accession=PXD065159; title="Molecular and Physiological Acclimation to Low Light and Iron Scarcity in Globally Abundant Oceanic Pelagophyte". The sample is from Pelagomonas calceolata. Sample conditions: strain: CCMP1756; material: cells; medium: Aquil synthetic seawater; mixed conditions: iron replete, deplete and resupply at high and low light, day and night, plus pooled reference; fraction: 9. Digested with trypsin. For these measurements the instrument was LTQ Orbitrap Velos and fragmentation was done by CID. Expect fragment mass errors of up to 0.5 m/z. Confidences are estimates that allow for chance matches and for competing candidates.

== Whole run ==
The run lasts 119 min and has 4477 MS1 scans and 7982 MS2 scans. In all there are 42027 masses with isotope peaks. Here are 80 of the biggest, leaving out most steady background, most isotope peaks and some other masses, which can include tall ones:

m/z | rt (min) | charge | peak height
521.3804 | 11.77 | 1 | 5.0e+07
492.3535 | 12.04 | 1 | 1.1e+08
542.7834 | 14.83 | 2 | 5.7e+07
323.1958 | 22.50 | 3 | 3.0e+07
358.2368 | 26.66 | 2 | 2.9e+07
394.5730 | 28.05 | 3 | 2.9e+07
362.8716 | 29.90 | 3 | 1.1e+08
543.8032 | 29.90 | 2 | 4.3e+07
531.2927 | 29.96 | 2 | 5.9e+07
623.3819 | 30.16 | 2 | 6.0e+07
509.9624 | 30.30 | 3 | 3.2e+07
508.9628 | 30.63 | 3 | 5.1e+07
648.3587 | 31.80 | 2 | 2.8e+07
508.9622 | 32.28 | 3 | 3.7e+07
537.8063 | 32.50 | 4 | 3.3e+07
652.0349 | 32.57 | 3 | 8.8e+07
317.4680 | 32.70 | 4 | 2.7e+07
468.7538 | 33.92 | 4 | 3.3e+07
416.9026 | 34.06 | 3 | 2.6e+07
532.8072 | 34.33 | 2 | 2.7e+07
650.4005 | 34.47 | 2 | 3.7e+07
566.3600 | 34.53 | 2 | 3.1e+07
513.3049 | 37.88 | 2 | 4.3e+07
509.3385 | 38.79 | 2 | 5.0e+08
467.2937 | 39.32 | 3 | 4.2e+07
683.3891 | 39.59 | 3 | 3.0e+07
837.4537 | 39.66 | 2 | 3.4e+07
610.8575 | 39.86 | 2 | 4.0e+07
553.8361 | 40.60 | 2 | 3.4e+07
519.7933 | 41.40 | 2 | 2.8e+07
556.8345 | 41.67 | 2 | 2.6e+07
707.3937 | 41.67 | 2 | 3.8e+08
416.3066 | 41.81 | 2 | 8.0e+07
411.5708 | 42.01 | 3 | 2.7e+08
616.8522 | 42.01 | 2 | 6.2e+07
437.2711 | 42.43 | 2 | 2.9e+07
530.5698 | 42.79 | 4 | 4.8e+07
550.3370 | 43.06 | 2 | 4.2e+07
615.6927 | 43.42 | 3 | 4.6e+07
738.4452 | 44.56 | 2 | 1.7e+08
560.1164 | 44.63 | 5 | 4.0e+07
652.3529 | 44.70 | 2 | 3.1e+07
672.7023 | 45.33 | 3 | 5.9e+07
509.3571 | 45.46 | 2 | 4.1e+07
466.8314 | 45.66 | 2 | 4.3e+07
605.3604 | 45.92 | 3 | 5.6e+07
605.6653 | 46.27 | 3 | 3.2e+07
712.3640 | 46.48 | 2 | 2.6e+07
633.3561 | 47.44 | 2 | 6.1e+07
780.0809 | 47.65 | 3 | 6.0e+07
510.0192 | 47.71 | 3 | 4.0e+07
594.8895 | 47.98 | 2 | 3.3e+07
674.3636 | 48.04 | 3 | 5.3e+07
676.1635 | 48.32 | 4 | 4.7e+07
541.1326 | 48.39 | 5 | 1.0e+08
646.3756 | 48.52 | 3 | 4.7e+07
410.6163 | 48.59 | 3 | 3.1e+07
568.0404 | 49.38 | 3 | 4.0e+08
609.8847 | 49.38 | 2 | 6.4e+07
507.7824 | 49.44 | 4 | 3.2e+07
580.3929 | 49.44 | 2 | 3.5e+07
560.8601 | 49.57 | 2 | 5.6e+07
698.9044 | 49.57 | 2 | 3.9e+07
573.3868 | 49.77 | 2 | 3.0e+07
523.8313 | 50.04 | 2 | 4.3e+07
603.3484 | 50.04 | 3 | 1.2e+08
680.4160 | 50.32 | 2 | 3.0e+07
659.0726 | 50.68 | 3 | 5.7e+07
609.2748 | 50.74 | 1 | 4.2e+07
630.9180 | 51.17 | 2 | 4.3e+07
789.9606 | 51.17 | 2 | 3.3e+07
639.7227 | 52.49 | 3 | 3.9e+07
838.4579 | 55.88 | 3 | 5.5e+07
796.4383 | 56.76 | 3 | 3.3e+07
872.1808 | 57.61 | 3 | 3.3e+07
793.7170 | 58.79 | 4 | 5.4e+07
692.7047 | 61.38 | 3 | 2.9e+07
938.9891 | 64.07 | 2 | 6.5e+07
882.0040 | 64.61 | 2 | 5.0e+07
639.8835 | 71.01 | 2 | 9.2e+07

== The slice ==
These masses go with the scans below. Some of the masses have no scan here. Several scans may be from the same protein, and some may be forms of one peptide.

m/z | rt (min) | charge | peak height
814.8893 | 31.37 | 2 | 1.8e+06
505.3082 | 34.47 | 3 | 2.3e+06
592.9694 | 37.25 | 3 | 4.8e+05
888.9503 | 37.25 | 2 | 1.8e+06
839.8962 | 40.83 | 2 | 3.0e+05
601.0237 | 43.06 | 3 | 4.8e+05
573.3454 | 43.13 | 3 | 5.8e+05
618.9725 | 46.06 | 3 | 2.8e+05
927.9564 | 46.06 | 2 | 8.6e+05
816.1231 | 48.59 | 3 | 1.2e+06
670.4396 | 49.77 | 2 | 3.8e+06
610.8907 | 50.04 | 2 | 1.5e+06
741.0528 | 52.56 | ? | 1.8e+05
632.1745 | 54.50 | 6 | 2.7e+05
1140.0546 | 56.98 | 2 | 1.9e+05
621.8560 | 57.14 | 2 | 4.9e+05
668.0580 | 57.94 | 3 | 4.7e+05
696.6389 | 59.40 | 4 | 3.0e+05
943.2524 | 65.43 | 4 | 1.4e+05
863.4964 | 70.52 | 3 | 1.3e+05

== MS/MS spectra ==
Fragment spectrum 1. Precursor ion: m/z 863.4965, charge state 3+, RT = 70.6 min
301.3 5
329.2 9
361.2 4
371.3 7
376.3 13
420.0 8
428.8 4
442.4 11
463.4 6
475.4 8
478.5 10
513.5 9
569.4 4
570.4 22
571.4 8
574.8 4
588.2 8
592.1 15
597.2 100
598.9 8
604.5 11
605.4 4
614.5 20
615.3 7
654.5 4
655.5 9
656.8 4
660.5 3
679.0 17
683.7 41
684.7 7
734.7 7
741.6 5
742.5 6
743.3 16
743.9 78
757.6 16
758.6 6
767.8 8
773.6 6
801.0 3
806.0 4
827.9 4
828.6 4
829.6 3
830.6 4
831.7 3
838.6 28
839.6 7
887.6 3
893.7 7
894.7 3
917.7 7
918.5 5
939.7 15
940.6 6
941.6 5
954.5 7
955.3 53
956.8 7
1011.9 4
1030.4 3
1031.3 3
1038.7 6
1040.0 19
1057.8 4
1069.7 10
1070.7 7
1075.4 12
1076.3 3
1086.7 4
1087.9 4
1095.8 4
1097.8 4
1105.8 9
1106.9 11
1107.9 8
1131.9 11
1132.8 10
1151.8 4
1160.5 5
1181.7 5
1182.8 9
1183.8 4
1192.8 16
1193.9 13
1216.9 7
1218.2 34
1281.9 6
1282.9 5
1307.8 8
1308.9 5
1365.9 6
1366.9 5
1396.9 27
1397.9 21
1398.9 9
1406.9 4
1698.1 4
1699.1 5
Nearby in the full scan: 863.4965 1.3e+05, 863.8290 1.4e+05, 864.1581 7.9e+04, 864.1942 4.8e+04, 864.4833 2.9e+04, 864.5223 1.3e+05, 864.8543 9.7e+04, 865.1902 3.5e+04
Fragment ions: 376.3 = y1; 475.4 = y2; 604.5 = y3; 741.6 = y4; 838.6 = y5; 420.0 = y5^2; 939.7 = y6; 1038.7 = y7; 1095.8 = y8; 1192.8 = y9; 597.2 = y9^2; 1307.8 = y10; 654.5 = y10^2; 1406.9 = y11; 301.3 = b1; 614.5 = b4; 478.5 = b7^2; 1069.7 = b8; 1182.8 = b9; 592.1 = b9^2; 1281.9 = b10; 1396.9 = b11; 1057.8 = b18^2; 828.6 = a6; 605.4 = y3 M+1; 839.6 = y5 M+1; 940.6 = y6 M+1; 1070.7 = b8 M+1; 1183.8 = b9 M+1; 1193.9 = y9 M+1; 1282.9 = b10 M+1; 1308.9 = y10 M+1; 1397.9 = b11 M+1
Peptide candidates: {"(tmt)-AVVDELVNIVDPGVTPHEVK(tmt)": "99%"}
From: Signal recognition particle 54 kDa protein (PECAL_4P14360, A0A8J2WZ09)

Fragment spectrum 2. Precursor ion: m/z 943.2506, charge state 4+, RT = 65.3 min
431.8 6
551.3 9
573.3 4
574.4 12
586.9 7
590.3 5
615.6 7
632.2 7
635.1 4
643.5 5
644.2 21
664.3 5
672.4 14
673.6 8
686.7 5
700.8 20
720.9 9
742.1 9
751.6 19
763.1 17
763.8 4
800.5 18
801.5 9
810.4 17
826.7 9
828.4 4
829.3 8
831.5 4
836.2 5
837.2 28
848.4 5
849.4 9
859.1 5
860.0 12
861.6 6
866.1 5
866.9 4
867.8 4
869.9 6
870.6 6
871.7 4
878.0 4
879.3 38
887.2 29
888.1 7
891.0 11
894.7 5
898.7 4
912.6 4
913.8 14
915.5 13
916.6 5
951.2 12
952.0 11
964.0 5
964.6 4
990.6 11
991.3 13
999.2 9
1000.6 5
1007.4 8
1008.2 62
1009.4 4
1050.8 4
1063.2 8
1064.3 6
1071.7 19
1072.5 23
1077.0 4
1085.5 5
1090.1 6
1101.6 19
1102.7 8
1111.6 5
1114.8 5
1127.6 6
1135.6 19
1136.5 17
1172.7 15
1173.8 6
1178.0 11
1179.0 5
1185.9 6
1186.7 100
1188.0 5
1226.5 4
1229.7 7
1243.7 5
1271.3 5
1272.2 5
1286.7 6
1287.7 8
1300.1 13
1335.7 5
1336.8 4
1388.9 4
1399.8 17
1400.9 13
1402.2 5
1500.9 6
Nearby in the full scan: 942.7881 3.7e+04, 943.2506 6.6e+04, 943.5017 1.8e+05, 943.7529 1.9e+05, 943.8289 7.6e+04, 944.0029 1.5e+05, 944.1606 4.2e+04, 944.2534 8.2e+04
Fragment ions: 574.4 = y6^2; 763.1 = y9^2; 887.2 = y11^2; 951.2 = y13^2; 1071.7 = y15^2; 1135.6 = y16^2; 1271.3 = y19^2; 1300.1 = y20^2; 573.3 = b3; 672.4 = b4; 800.5 = b5; 915.5 = b6; 1101.6 = b8; 1172.7 = b9; 1229.7 = b10; 1286.7 = b11; 1500.9 = b13; 879.3 = b15^2; 990.6 = b18-H2O^2; 1399.8 = b12 or y22^2; 673.6 = b4 M+1; 801.5 = b5 M+1; 916.6 = b6 M+1; 1102.7 = b8 M+1; 1173.8 = b9 M+1
Peptide candidates: {"(tmt)-QTNVQDGEAGGITQQIGATFFDDATLK(tmt)EK(tmt)": "99%"}
From: Eukaryotic translation initiation factor 5B (PCAL00307_LOCUS9961, A0A7S3ZUV1)

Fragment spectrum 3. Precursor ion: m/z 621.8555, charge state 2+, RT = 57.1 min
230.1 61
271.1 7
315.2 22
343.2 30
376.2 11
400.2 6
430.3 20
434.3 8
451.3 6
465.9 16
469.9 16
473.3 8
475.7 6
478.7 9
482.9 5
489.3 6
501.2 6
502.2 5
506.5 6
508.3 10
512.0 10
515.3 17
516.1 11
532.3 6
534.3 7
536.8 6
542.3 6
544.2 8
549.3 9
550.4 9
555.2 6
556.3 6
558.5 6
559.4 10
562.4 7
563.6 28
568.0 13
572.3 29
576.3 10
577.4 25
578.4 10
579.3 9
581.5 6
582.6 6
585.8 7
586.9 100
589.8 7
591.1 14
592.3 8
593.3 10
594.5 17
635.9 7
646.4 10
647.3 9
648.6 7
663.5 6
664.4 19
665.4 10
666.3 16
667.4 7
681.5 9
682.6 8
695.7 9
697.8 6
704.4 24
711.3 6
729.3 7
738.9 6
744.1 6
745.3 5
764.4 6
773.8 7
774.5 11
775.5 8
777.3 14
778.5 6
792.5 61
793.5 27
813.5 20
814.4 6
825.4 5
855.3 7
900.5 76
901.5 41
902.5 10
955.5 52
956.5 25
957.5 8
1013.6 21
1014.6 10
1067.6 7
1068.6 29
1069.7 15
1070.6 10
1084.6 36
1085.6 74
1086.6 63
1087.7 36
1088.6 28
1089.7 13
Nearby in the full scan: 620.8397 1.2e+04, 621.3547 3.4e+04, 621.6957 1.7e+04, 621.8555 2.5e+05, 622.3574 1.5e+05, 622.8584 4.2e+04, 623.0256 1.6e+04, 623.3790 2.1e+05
Fragment ions: 451.3 = y3; 579.3 = y4; 666.3 = y5; 813.5 = y6; 900.5 = y7; 343.2 = b1; 430.3 = b2; 577.4 = b3; 664.4 = b4; 792.5 = b5; 955.5 = b6; 1068.6 = b7; 271.1 = y2-NH3; 434.3 = y3-NH3; 562.4 = y4-NH3; 559.4 = b3-H2O; 646.4 = b4-H2O; 774.5 = b5-H2O; 315.2 = a1; 549.3 = a3; 764.4 = a5; 578.4 = b3 M+1; 665.4 = b4 M+1; 667.4 = y5 M+1; 793.5 = b5 M+1; 814.4 = y6 M+1; 901.5 = y7 M+1; 956.5 = b6 M+1; 1069.7 = b7 M+1
Peptide candidates: {"(tmt)-ISFSQYLR": "99%"}
From: Coatomer subunit beta (PCAL00307_LOCUS8483, A0A7S4E6E8)

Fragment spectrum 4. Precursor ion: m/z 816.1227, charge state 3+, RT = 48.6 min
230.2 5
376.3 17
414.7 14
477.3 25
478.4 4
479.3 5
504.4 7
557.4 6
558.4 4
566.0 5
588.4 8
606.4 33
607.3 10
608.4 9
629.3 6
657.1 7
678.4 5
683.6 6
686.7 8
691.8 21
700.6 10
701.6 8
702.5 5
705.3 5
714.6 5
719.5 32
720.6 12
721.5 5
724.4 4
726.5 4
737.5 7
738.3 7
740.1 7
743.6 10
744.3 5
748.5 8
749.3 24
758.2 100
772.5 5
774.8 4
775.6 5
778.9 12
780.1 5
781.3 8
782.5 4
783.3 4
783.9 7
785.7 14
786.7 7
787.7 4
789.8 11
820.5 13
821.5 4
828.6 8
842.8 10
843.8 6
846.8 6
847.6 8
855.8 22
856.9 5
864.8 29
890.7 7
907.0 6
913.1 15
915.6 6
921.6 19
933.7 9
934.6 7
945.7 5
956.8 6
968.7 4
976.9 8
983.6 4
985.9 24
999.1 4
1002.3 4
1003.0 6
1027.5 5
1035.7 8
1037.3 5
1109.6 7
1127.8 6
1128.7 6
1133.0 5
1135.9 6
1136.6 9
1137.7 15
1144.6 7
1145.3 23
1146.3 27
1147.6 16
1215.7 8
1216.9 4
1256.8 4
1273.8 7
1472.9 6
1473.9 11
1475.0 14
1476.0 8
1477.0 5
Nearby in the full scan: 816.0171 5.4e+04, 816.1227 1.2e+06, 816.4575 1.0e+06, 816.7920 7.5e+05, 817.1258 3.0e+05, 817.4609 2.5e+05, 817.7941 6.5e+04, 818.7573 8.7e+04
Fragment ions: 376.3 = y1; 477.3 = y2; 606.4 = y3; 719.5 = y4; 820.5 = y5; 933.7 = y6; 945.7 = y15^2; 1002.3 = y16^2; 557.4 = b3; 828.6 = b5; 414.7 = b5^2; 479.3 = b6^2; 1215.7 = b9; 657.1 = b10^2; 700.6 = b11^2; 864.8 = b14^2; 985.9 = b16^2; 588.4 = y3-H2O; 915.6 = y6-H2O; 478.4 = y2 M+1; 607.3 = y3 M+1; 720.6 = y4 M+1; 821.5 = y5 M+1
Peptide candidates: {"(tmt)-TLLRDENSGPSNLTLETK(tmt)": "99%"}
From: K Homology domain-containing protein (PECAL_1P17160, A0A8J2S6H3)

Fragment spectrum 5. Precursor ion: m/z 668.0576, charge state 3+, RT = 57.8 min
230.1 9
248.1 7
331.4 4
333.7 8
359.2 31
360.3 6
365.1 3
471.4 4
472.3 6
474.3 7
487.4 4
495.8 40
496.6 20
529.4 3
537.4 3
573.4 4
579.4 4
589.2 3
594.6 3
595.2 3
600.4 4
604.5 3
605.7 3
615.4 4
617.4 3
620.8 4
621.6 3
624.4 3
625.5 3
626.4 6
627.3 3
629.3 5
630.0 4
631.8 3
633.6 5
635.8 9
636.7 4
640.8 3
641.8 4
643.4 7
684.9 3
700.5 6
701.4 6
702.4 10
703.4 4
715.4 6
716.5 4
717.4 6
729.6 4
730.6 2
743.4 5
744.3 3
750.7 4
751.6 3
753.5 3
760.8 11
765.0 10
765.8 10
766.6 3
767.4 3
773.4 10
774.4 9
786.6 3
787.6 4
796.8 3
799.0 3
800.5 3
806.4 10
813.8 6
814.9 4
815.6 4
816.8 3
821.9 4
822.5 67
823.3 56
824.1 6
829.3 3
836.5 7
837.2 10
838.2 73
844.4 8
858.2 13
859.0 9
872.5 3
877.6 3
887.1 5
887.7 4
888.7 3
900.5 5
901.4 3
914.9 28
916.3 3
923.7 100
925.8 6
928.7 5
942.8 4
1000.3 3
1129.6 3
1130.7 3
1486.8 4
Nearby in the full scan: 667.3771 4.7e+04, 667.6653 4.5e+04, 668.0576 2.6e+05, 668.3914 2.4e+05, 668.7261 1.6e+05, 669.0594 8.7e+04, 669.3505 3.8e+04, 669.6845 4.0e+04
Fragment ions: 474.3 = y4; 717.4 = y6; 594.6 = y8^2; 715.4 = y10^2; 765.8 = y11^2; 472.3 = b2; 573.4 = b3; 702.4 = b4; 643.4 = b7^2; 765.0 = b9^2; 858.2 = b11^2; 914.9 = b12^2; 822.5 = y12^2 or b10^2; 703.4 = b4 M+1
Peptide candidates: {"(tmt)-ELTELLK(tmt)NEDALR": "99%"}
From: Uncharacterized protein (PCAL00307_LOCUS20624, A0A7S4ECR8)

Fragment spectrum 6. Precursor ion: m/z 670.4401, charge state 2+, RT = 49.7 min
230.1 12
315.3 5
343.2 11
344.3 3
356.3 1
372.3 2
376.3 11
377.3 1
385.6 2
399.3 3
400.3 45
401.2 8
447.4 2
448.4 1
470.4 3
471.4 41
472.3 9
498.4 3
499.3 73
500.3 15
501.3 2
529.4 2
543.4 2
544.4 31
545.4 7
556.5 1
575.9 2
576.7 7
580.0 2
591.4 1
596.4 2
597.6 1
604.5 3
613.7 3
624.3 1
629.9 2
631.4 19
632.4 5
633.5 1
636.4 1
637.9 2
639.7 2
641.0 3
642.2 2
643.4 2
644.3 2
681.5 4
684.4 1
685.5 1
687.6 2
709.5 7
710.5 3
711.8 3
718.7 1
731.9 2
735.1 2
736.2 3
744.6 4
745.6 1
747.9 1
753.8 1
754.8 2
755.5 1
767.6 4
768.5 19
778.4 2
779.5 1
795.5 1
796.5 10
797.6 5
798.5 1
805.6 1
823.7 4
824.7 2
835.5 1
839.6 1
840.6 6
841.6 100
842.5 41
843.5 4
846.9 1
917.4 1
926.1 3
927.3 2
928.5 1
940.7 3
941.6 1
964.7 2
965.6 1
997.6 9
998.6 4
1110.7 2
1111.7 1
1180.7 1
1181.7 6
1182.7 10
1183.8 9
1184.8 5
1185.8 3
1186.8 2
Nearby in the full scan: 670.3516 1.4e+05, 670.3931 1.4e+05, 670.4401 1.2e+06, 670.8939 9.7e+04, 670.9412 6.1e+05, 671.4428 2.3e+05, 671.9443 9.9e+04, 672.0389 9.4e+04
Fragment ions: 376.3 = y1; 544.4 = y3; 631.4 = y4; 744.6 = y5; 841.6 = y6; 940.7 = y7; 997.6 = y8; 343.2 = b1; 400.3 = b2; 499.3 = b3; 709.5 = b5; 796.5 = b6; 315.3 = a1; 372.3 = a2; 471.4 = a3; 681.5 = a5; 768.5 = a6; 377.3 = y1 M+1; 401.2 = b2 M+1; 500.3 = b3 M+1; 545.4 = y3 M+1; 632.4 = y4 M+1; 710.5 = b5 M+1; 745.6 = y5 M+1; 797.6 = b6 M+1; 842.5 = y6 M+1; 941.6 = y7 M+1; 998.6 = y8 M+1
Peptide candidates: {"(tmt)-LGVPLSPAK(tmt)": "99%"}
From: ribose-phosphate diphosphokinase (PCAL00307_LOCUS12903, A0A7S4E8V7)

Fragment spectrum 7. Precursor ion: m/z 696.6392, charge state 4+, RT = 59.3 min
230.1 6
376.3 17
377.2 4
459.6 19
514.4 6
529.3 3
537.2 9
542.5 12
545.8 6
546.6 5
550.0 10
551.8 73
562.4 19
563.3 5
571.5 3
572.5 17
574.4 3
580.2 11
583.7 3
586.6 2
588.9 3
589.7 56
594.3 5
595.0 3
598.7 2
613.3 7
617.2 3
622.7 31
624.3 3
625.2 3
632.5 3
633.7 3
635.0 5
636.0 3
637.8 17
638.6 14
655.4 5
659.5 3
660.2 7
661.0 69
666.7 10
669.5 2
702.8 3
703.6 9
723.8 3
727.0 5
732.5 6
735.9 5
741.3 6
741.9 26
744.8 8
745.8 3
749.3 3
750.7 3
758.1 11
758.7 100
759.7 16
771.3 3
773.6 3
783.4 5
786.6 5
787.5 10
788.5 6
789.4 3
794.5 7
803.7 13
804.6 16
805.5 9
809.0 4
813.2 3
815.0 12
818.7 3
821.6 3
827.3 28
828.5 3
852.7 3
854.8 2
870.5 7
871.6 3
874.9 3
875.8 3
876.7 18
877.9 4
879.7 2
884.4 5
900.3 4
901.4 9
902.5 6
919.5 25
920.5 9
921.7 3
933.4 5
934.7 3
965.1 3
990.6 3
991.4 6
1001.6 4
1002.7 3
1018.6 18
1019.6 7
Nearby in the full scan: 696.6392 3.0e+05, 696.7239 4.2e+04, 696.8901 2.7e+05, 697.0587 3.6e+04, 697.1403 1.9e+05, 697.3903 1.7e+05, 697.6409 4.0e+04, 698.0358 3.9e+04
Fragment ions: 376.3 = y1; 562.4 = y2; 804.6 = y4; 919.5 = y5; 1018.6 = y6; 459.6 = b5^2; 572.5 = b7^2; 637.8 = b8^2; 758.7 = b10^2; 827.3 = b11^2; 551.8 = b11^3; 589.7 = b12^3; 622.7 = b13^3; 990.6 = b14^2; 661.0 = b14^3; 703.6 = b15^3; 803.7 = b17^3; 787.5 = y4-NH3; 901.4 = y5-H2O; 377.2 = y1 M+1; 563.3 = y2 M+1; 788.5 = y4-NH3 M+1; 805.5 = y4 M+1; 920.5 = y5 M+1; 1019.6 = y6 M+1
Peptide candidates: {"(tmt)-MAGAK(tmt)PEMLQHLVDQNWK(tmt)": "95%"}
From: enoyl-CoA hydratase (PECAL_3P01860, A0A8J2SHD3)

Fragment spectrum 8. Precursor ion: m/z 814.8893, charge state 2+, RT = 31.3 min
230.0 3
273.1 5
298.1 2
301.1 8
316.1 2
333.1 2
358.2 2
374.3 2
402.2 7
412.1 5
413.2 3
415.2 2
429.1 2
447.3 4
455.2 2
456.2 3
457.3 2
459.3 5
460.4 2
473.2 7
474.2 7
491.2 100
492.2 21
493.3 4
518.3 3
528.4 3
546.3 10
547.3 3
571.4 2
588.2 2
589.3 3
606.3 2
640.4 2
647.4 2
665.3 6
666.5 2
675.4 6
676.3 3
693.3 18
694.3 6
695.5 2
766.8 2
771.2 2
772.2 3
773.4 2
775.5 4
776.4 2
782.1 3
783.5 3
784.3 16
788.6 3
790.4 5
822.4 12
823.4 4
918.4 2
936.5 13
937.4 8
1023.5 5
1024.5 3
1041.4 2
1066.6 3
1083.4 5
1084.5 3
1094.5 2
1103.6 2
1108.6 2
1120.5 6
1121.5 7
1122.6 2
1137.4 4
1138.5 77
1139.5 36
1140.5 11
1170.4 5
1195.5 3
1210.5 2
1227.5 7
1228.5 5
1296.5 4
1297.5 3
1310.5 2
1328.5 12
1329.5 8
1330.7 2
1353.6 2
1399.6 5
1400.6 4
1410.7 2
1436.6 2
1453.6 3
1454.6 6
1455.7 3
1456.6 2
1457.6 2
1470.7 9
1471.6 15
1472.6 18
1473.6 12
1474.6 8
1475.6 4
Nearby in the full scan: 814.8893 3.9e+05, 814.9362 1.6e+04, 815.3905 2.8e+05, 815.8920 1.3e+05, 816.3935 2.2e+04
Fragment ions: 333.1 = y3; 491.2 = y5; 606.3 = y6; 1083.4 = y10; 1170.4 = y11; 1227.5 = y12; 1328.5 = y13; 301.1 = b1; 402.2 = b2; 459.3 = b3; 546.3 = b4; 822.4 = b6; 1023.5 = b8; 1138.5 = b9; 1195.5 = b10; 1296.5 = b11; 1353.6 = b12; 1454.6 = b13; 473.2 = y5-H2O; 474.2 = y5-NH3; 589.3 = y6-NH3; 790.4 = y8-NH3; 1310.5 = y13-H2O; 528.4 = b4-H2O; 1120.5 = b9-H2O; 1121.5 = b9-NH3; 1436.6 = b13-H2O; 273.1 = a1; 374.3 = a2; 518.3 = a4; 665.3 = a5; 693.3 = y7 or b5; 936.5 = b7 or y9; 460.4 = b3 M+1; 492.2 = y5 M+1; 547.3 = b4 M+1; 823.4 = b6 M+1; 1024.5 = b8 M+1; 1084.5 = y10 M+1; 1122.6 = b9-NH3 M+1; 1139.5 = b9 M+1; 1228.5 = y12 M+1; 1297.5 = b11 M+1; 1329.5 = y13 M+1; 1455.7 = b13 M+1
Peptide candidates: {"(tmt)-ATGSFENSDGTGTR": "99%"}
From: Coatomer subunit beta (PCAL00307_LOCUS8483, A0A7S4E6E8)

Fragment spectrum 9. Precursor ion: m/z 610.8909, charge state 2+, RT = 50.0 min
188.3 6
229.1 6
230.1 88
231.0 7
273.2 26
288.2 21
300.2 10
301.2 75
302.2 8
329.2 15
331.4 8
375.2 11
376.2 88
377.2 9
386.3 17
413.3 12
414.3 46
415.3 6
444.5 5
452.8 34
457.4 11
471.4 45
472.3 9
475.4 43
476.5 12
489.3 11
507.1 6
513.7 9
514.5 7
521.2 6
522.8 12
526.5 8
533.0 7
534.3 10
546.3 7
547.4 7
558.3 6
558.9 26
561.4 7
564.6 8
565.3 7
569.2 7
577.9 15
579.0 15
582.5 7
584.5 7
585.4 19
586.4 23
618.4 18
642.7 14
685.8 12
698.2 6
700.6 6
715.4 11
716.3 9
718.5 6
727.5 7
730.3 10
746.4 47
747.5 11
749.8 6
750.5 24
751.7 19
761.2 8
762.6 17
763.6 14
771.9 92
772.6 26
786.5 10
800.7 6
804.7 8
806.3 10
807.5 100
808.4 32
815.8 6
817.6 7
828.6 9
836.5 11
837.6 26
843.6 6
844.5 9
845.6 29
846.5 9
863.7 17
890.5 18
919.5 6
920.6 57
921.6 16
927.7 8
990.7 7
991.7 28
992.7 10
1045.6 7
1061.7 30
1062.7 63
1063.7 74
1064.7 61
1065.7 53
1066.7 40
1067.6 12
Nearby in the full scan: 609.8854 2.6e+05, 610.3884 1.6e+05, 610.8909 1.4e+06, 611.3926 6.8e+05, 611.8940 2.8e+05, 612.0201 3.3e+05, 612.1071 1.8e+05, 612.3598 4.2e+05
Fragment ions: 376.2 = y1; 475.4 = y2; 750.5 = y4; 807.5 = y5; 920.6 = y6; 301.2 = b1; 414.3 = b2; 471.4 = b3; 618.4 = b4; 746.4 = b5; 845.6 = b6; 457.4 = y2-H2O; 585.4 = y3-H2O; 586.4 = y3-NH3; 273.2 = a1; 386.3 = a2; 718.5 = a5; 817.6 = a6; 377.2 = y1 M+1; 415.3 = b2 M+1; 472.3 = b3 M+1; 476.5 = y2 M+1; 747.5 = b5 M+1; 808.4 = y5 M+1; 846.5 = b6 M+1; 921.6 = y6 M+1
Peptide candidates: {"(tmt)-ALGFQVK(tmt)": "99%"}
From: EF-hand domain-containing protein (PECAL_5P08970, A0A8J2SU36)

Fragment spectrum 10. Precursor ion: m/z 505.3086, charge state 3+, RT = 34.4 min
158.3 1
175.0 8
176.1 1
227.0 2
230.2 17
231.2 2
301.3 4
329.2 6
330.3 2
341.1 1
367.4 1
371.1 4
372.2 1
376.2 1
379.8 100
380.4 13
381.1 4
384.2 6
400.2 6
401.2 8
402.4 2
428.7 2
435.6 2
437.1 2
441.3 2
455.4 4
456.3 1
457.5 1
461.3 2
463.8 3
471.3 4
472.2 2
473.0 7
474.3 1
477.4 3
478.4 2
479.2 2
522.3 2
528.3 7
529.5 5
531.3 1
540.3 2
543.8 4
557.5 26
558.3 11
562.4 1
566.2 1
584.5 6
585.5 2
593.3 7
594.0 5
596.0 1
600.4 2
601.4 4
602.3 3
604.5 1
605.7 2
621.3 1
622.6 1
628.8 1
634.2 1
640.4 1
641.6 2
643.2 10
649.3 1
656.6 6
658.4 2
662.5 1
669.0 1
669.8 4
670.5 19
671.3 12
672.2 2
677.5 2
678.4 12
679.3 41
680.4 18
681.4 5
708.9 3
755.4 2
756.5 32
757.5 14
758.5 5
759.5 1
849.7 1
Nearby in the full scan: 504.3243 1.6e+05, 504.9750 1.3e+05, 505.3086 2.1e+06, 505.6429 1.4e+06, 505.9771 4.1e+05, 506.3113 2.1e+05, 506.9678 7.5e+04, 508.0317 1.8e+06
Fragment ions: 175.0 = y1; 401.2 = y3; 379.8 = y4^2; 522.3 = y7^2; 593.3 = y9^2; 329.2 = b1; 400.2 = b2; 471.3 = b3; 528.3 = b4; 756.5 = b6; 557.5 = b7^2; 670.5 = b9^2; 384.2 = y3-NH3; 301.3 = a1; 402.4 = y3 M+1; 757.5 = b6 M+1
Peptide candidates: {"(tmt)-VAAGIDK(tmt)PER": "99%"}
From: enoyl-CoA hydratase (PECAL_3P01860, A0A8J2SHD3)

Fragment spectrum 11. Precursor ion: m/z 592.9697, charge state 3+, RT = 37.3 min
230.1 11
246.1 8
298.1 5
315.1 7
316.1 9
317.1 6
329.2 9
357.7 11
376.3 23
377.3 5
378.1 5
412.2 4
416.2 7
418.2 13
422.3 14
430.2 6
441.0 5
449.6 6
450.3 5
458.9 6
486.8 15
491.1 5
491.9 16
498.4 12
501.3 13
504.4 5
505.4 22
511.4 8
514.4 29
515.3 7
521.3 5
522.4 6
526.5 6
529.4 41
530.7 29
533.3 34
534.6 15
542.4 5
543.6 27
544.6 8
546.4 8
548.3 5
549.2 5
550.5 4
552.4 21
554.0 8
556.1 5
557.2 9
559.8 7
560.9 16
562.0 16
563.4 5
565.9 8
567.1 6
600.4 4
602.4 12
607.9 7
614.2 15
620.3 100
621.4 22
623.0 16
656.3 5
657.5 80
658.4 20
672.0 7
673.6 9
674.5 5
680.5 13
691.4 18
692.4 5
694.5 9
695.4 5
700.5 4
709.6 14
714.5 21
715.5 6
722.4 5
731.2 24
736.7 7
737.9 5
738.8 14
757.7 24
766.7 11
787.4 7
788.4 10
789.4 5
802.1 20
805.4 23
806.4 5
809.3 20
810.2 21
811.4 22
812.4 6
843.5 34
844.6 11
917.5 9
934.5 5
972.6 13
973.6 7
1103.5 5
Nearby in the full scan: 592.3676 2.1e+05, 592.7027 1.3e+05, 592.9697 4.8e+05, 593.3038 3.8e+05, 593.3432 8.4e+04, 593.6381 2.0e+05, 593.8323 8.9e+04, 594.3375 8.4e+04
Fragment ions: 246.1 = y2; 418.2 = y4; 533.3 = y5; 620.3 = y6; 691.4 = y7; 805.4 = y8; 934.5 = y9; 560.9 = y11^2; 329.2 = b1; 416.2 = b2; 529.4 = b3; 657.5 = b4; 714.5 = b5; 843.5 = b6; 972.6 = b7; 486.8 = b7^2; 623.0 = b10^2; 680.5 = b11^2; 731.2 = b12^2; 766.7 = b13^2; 802.1 = b14^2; 787.4 = y8-H2O; 788.4 = y8-NH3; 917.5 = y9-NH3; 511.4 = b3-H2O; 621.4 = y6 M+1; 658.4 = b4 M+1; 692.4 = y7 M+1; 715.5 = b5 M+1; 789.4 = y8-NH3 M+1; 806.4 = y8 M+1; 844.6 = b6 M+1; 973.6 = b7 M+1
Peptide candidates: {"(tmt)-VSIQGEENASDTAAR": "99%"}
From: shikimate kinase (PCAL00307_LOCUS6105, A0A7S4E511)

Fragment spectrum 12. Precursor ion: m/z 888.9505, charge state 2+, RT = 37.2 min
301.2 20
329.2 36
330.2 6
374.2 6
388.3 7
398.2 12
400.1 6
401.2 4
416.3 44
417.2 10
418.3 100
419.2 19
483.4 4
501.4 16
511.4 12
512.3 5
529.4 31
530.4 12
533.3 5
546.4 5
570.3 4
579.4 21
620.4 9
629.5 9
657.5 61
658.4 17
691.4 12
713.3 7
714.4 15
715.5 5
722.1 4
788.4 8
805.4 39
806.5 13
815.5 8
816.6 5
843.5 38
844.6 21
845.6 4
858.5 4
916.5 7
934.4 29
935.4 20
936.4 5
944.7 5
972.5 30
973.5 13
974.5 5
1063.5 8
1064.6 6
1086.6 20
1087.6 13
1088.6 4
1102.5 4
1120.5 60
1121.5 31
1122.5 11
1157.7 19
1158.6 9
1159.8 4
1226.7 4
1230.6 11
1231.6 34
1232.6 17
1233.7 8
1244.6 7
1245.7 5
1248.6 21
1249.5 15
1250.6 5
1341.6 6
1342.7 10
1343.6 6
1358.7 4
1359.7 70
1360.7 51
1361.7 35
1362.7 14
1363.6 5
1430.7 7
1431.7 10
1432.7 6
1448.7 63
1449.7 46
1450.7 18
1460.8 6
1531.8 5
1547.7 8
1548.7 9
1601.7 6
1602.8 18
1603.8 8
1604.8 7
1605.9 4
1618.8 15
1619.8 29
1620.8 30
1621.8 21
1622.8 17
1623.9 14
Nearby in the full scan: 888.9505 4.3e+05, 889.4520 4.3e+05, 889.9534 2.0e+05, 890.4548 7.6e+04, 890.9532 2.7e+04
Same neutral mass as scan 11, in a different charge state and at about the same time. Recurring here: scan 11's b6, b7, y4, y5, y6, y7, y8 and y9.
Fragment ions: 418.3 = y4; 533.3 = y5; 620.4 = y6; 691.4 = y7; 805.4 = y8; 934.4 = y9; 1063.5 = y10; 1120.5 = y11; 1248.6 = y12; 1361.7 = y13; 1448.7 = y14; 329.2 = b1; 416.3 = b2; 529.4 = b3; 657.5 = b4; 714.4 = b5; 843.5 = b6; 972.5 = b7; 1086.6 = b8; 1157.7 = b9; 1244.6 = b10; 1359.7 = b11; 1460.8 = b12; 1531.8 = b13; 1602.8 = b14; 788.4 = y8-NH3; 916.5 = y9-H2O; 1102.5 = y11-H2O; 1230.6 = y12-H2O; 1231.6 = y12-NH3; 1430.7 = y14-H2O; 1431.7 = y14-NH3; 398.2 = b2-H2O; 511.4 = b3-H2O; 1226.7 = b10-H2O; 1341.6 = b11-H2O; 1342.7 = b11-NH3; 301.2 = a1; 388.3 = a2; 501.4 = a3; 629.5 = a4; 815.5 = a6; 417.2 = b2 M+1; 419.2 = y4 M+1; 530.4 = b3 M+1; 658.4 = b4 M+1; 715.5 = b5 M+1; 806.5 = y8 M+1; 844.6 = b6 M+1; 935.4 = y9 M+1; 973.5 = b7 M+1; 1064.6 = y10 M+1; 1087.6 = b8 M+1; 1121.5 = y11 M+1; 1158.6 = b9 M+1; 1232.6 = y12-NH3 M+1; 1245.7 = b10 M+1; 1249.5 = y12 M+1; 1360.7 = b11 M+1; 1362.7 = y13 M+1; 1432.7 = y14-NH3 M+1; 1449.7 = y14 M+1; 1603.8 = b14 M+1
Peptide candidates: {"(tmt)-VSIQGEENASDTAAR": "99%"}
From: shikimate kinase (PCAL00307_LOCUS6105, A0A7S4E511)

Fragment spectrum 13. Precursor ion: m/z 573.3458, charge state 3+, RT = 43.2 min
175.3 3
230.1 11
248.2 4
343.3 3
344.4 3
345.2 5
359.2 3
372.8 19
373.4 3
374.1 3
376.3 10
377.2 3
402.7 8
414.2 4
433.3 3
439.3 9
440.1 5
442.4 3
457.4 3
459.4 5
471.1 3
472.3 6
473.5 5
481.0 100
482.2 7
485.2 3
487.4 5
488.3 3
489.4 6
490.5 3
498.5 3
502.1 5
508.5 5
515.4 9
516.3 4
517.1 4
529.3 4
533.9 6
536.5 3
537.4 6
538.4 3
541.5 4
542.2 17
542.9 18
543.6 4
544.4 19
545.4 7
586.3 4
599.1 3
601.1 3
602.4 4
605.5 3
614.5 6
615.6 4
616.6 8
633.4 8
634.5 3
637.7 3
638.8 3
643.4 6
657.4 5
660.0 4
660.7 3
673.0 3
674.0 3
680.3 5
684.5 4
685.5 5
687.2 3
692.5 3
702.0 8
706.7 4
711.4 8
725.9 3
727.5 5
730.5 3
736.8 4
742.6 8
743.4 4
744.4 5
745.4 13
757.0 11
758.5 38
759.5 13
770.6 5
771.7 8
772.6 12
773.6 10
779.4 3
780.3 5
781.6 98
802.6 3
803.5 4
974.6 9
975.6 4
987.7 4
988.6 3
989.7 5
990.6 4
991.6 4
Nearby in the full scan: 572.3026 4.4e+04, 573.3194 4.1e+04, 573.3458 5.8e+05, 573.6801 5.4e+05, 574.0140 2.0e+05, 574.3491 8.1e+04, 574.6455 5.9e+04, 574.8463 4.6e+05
Fragment ions: 175.3 = y1; 372.8 = y4^2; 481.0 = y6^2; 487.4 = b3; 643.4 = b5; 758.5 = b6; 974.6 = b8; 772.6 = b11^2; 515.4 = y2-NH3; 544.4 = b4 or b9^2; 759.5 = b6 M+1; 975.6 = b8 M+1
Peptide candidates: {"(tmt)-SGIGVDSELVK(tmt)R": "98%"}
From: DnaJ homolog subfamily C member 2 (PECAL_4P14540, A0A8J2X0Z1)

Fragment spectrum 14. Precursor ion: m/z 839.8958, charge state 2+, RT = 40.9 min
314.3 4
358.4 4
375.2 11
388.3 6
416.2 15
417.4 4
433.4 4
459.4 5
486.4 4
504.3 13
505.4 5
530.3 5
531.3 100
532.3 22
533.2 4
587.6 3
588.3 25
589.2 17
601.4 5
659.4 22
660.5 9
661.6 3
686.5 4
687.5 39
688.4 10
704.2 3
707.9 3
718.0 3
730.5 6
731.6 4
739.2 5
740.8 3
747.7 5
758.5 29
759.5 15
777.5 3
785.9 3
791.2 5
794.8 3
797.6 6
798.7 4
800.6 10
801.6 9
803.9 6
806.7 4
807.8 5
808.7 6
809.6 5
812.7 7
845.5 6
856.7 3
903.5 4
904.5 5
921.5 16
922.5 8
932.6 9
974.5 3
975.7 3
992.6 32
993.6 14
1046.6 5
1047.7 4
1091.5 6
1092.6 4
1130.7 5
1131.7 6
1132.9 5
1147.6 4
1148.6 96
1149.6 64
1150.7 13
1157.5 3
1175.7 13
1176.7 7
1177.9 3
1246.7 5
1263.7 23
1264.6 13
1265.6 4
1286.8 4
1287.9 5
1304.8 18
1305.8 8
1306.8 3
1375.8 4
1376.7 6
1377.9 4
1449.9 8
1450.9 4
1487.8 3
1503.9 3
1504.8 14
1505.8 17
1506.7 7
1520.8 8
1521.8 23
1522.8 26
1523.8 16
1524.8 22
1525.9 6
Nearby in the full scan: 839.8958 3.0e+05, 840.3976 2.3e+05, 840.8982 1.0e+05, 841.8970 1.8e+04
Fragment ions: 375.2 = y3; 504.3 = y4; 921.5 = y8; 992.6 = y9; 1091.5 = y10; 1148.6 = y11; 1263.7 = y12; 416.2 = b1; 531.3 = b2; 588.3 = b3; 687.5 = b4; 758.5 = b5; 845.5 = b6; 932.6 = b7; 1046.6 = b8; 1175.7 = b9; 1304.8 = b10; 1375.8 = b11; 1504.8 = b12; 903.5 = y8-H2O; 974.5 = y9-H2O; 1130.7 = y11-H2O; 1131.7 = y11-NH3; 1246.7 = y12-NH3; 1157.5 = b9-H2O; 1487.8 = b12-NH3; 388.3 = a1; 659.4 = a4; 730.5 = a5; 1147.6 = a9; 505.4 = y4 M+1; 532.3 = b2 M+1; 688.4 = b4 M+1; 759.5 = b5 M+1; 922.5 = y8 M+1; 993.6 = y9 M+1; 1047.7 = b8 M+1; 1092.6 = y10 M+1; 1149.6 = y11 M+1; 1176.7 = b9 M+1; 1264.6 = y12 M+1; 1305.8 = b10 M+1
Peptide candidates: {"(tmt)-WDGVASSNEEAER": "99%"}
From: Uncharacterized protein (PECAL_3P20070, A0A8J2SSK9)

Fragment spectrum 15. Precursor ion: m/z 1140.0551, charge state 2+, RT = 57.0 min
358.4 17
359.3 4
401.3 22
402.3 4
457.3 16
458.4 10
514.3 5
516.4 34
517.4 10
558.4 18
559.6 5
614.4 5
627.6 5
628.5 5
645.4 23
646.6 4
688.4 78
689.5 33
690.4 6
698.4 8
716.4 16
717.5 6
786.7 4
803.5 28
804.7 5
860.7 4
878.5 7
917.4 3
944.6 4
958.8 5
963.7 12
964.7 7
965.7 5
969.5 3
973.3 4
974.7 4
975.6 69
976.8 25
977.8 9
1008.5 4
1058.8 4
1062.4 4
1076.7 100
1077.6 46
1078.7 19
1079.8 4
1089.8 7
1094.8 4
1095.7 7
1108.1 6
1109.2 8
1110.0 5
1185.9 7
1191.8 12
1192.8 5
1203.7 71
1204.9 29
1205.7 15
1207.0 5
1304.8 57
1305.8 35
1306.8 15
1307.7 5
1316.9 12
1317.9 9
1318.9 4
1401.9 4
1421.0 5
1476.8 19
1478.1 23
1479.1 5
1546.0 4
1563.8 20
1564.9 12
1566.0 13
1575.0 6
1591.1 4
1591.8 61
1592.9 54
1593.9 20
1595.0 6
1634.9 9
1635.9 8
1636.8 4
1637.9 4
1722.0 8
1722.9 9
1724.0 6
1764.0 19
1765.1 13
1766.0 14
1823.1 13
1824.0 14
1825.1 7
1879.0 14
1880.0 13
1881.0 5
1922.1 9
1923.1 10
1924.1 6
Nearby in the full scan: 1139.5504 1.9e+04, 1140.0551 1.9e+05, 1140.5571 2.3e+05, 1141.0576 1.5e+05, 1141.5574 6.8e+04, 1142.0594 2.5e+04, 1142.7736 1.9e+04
Fragment ions: 401.3 = y3; 516.4 = y4; 688.4 = y6; 1076.7 = y9; 1191.8 = y10; 1304.8 = y11; 1563.8 = y14; 1634.9 = y15; 1722.0 = y16; 1823.1 = y17; 1922.1 = y18; 358.4 = b1; 457.3 = b2; 558.4 = b3; 645.4 = b4; 716.4 = b5; 975.6 = b8; 1203.7 = b10; 1591.8 = b13; 1879.0 = b16; 614.4 = y5-NH3; 627.6 = b4-H2O; 698.4 = b5-H2O; 803.5 = b6 or y7; 1476.8 = y13 or b12; 359.3 = b1 M+1; 402.3 = y3 M+1; 517.4 = y4 M+1; 559.6 = b3 M+1; 646.6 = b4 M+1; 689.5 = y6 M+1; 717.5 = b5 M+1; 976.8 = b8 M+1; 1077.6 = y9 M+1; 1192.8 = y10 M+1; 1204.9 = b10 M+1; 1305.8 = y11 M+1; 1564.9 = y14 M+1; 1592.9 = b13 M+1; 1635.9 = y15 M+1; 1722.9 = y16 M+1; 1824.0 = y17 M+1; 1880.0 = b16 M+1; 1923.1 = y18 M+1
Peptide candidates: {"(tmt)-QVTSASGDLDLC(cam)DGDDLLR": "99%"}
From: Coatomer subunit beta (PCAL00307_LOCUS8483, A0A7S4E6E8)

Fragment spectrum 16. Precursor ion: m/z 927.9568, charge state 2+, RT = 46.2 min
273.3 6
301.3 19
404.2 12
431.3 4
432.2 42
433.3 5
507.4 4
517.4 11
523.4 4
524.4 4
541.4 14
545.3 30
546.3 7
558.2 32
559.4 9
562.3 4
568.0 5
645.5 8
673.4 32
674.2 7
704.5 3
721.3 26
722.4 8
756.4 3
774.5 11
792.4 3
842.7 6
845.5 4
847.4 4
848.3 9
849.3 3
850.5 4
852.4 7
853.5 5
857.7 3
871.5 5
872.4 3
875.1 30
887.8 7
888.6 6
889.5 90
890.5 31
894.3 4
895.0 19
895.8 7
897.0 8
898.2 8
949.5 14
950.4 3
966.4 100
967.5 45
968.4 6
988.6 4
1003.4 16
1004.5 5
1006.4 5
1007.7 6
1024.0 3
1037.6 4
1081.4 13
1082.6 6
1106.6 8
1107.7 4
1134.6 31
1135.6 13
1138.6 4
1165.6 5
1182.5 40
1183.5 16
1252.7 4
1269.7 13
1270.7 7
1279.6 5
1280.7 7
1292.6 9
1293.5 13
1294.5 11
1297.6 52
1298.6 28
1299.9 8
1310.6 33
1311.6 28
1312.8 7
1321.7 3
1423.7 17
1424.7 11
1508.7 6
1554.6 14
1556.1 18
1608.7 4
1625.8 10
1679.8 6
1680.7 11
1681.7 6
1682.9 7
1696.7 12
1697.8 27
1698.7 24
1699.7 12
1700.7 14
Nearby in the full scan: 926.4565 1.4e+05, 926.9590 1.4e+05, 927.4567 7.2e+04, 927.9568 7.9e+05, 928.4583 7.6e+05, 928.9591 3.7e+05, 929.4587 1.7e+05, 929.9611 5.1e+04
Fragment ions: 558.2 = y5; 721.3 = y6; 852.4 = y7; 966.4 = y8; 1081.4 = y9; 541.4 = y9^2; 1182.5 = y10; 1310.6 = y11; 1423.7 = y12; 1554.6 = y13; 301.3 = b1; 432.2 = b2; 545.3 = b3; 673.4 = b4; 774.5 = b5; 889.5 = b6; 1003.4 = b7; 1134.6 = b8; 1297.6 = b9; 1508.7 = b11; 1680.7 = b13; 949.5 = y8-NH3; 1292.6 = y11-H2O; 1293.5 = y11-NH3; 756.4 = b5-H2O; 871.5 = b6-H2O; 1279.6 = b9-H2O; 1280.7 = b9-NH3; 273.3 = a1; 404.2 = a2; 517.4 = a3; 645.5 = a4; 1106.6 = a8; 433.3 = b2 M+1; 546.3 = b3 M+1; 559.4 = y5 M+1; 674.2 = b4 M+1; 722.4 = y6 M+1; 853.5 = y7 M+1; 890.5 = b6 M+1; 950.4 = y8-NH3 M+1; 967.5 = y8 M+1; 1004.5 = b7 M+1; 1082.6 = y9 M+1; 1135.6 = b8 M+1; 1183.5 = y10 M+1; 1294.5 = y11-NH3 M+1; 1298.6 = b9 M+1; 1311.6 = y11 M+1; 1424.7 = y12 M+1; 1681.7 = b13 M+1
Peptide candidates: {"(tmt)-AMIQTDNMYPNTAR": "99%"}
From: Gfo/Idh/MocA-like oxidoreductase N-terminal domain-containing protein (PECAL_4P16370, A0A8J2SP02)

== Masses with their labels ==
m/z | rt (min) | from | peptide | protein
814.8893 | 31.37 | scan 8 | (tmt)-ATGSFENSDGTGTR | Coatomer subunit beta (A0A7S4E6E8)
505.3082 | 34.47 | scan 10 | (tmt)-VAAGIDK(tmt)PER | enoyl-CoA hydratase (A0A8J2SHD3)
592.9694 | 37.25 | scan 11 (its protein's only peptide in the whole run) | (tmt)-VSIQGEENASDTAAR | shikimate kinase (A0A7S4E511) (rests on one peptide)
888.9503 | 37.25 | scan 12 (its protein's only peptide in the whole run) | (tmt)-VSIQGEENASDTAAR | shikimate kinase (A0A7S4E511) (rests on one peptide)
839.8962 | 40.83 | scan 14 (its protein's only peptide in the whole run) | (tmt)-WDGVASSNEEAER | Uncharacterized protein (A0A8J2SSK9) (rests on one peptide)
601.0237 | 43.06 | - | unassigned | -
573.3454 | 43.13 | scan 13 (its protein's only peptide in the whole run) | (tmt)-SGIGVDSELVK(tmt)R | DnaJ homolog subfamily C member 2 (A0A8J2X0Z1) (rests on one peptide)
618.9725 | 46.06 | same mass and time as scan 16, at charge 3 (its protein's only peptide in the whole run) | (tmt)-AMIQTDNMYPNTAR | Gfo/Idh/MocA-like oxidoreductase N-terminal domain-containing protein (A0A8J2SP02) (rests on one peptide)
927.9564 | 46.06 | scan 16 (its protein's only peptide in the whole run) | (tmt)-AMIQTDNMYPNTAR | Gfo/Idh/MocA-like oxidoreductase N-terminal domain-containing protein (A0A8J2SP02) (rests on one peptide)
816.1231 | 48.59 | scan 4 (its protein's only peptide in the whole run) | (tmt)-TLLRDENSGPSNLTLETK(tmt) | K Homology domain-containing protein (A0A8J2S6H3) (rests on one peptide)
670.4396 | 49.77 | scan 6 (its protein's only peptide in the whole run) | (tmt)-LGVPLSPAK(tmt) | ribose-phosphate diphosphokinase (A0A7S4E8V7) (rests on one peptide)
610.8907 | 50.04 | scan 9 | (tmt)-ALGFQVK(tmt) | EF-hand domain-containing protein (A0A8J2SU36)
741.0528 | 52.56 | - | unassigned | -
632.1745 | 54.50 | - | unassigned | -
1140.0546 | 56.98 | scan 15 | (tmt)-QVTSASGDLDLC(cam)DGDDLLR | Coatomer subunit beta (A0A7S4E6E8)
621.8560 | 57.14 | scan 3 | (tmt)-ISFSQYLR | Coatomer subunit beta (A0A7S4E6E8)
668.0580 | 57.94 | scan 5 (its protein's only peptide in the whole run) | (tmt)-ELTELLK(tmt)NEDALR | Uncharacterized protein (A0A7S4ECR8) (rests on one peptide)
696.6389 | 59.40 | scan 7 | (tmt)-MAGAK(tmt)PEMLQHLVDQNWK(tmt) | enoyl-CoA hydratase (A0A8J2SHD3)
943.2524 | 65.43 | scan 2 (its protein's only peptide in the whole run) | (tmt)-QTNVQDGEAGGITQQIGATFFDDATLK(tmt)EK(tmt) | Eukaryotic translation initiation factor 5B (A0A7S3ZUV1) (rests on one peptide)
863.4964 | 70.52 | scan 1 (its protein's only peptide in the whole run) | (tmt)-AVVDELVNIVDPGVTPHEVK(tmt) | Signal recognition particle 54 kDa protein (A0A8J2WZ09) (rests on one peptide)

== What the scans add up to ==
- Scans 3, 8 and 15: 3 peptides of Coatomer subunit beta (PCAL00307_LOCUS8483, A0A7S4E6E8). These scans cover residues 647-654 and 689-721 of its 957 residues.
- Scans 7 and 10: 2 peptides of enoyl-CoA hydratase (PECAL_3P01860, A0A8J2SHD3). These scans cover residues 466-475 and 595-612 of its 743 residues.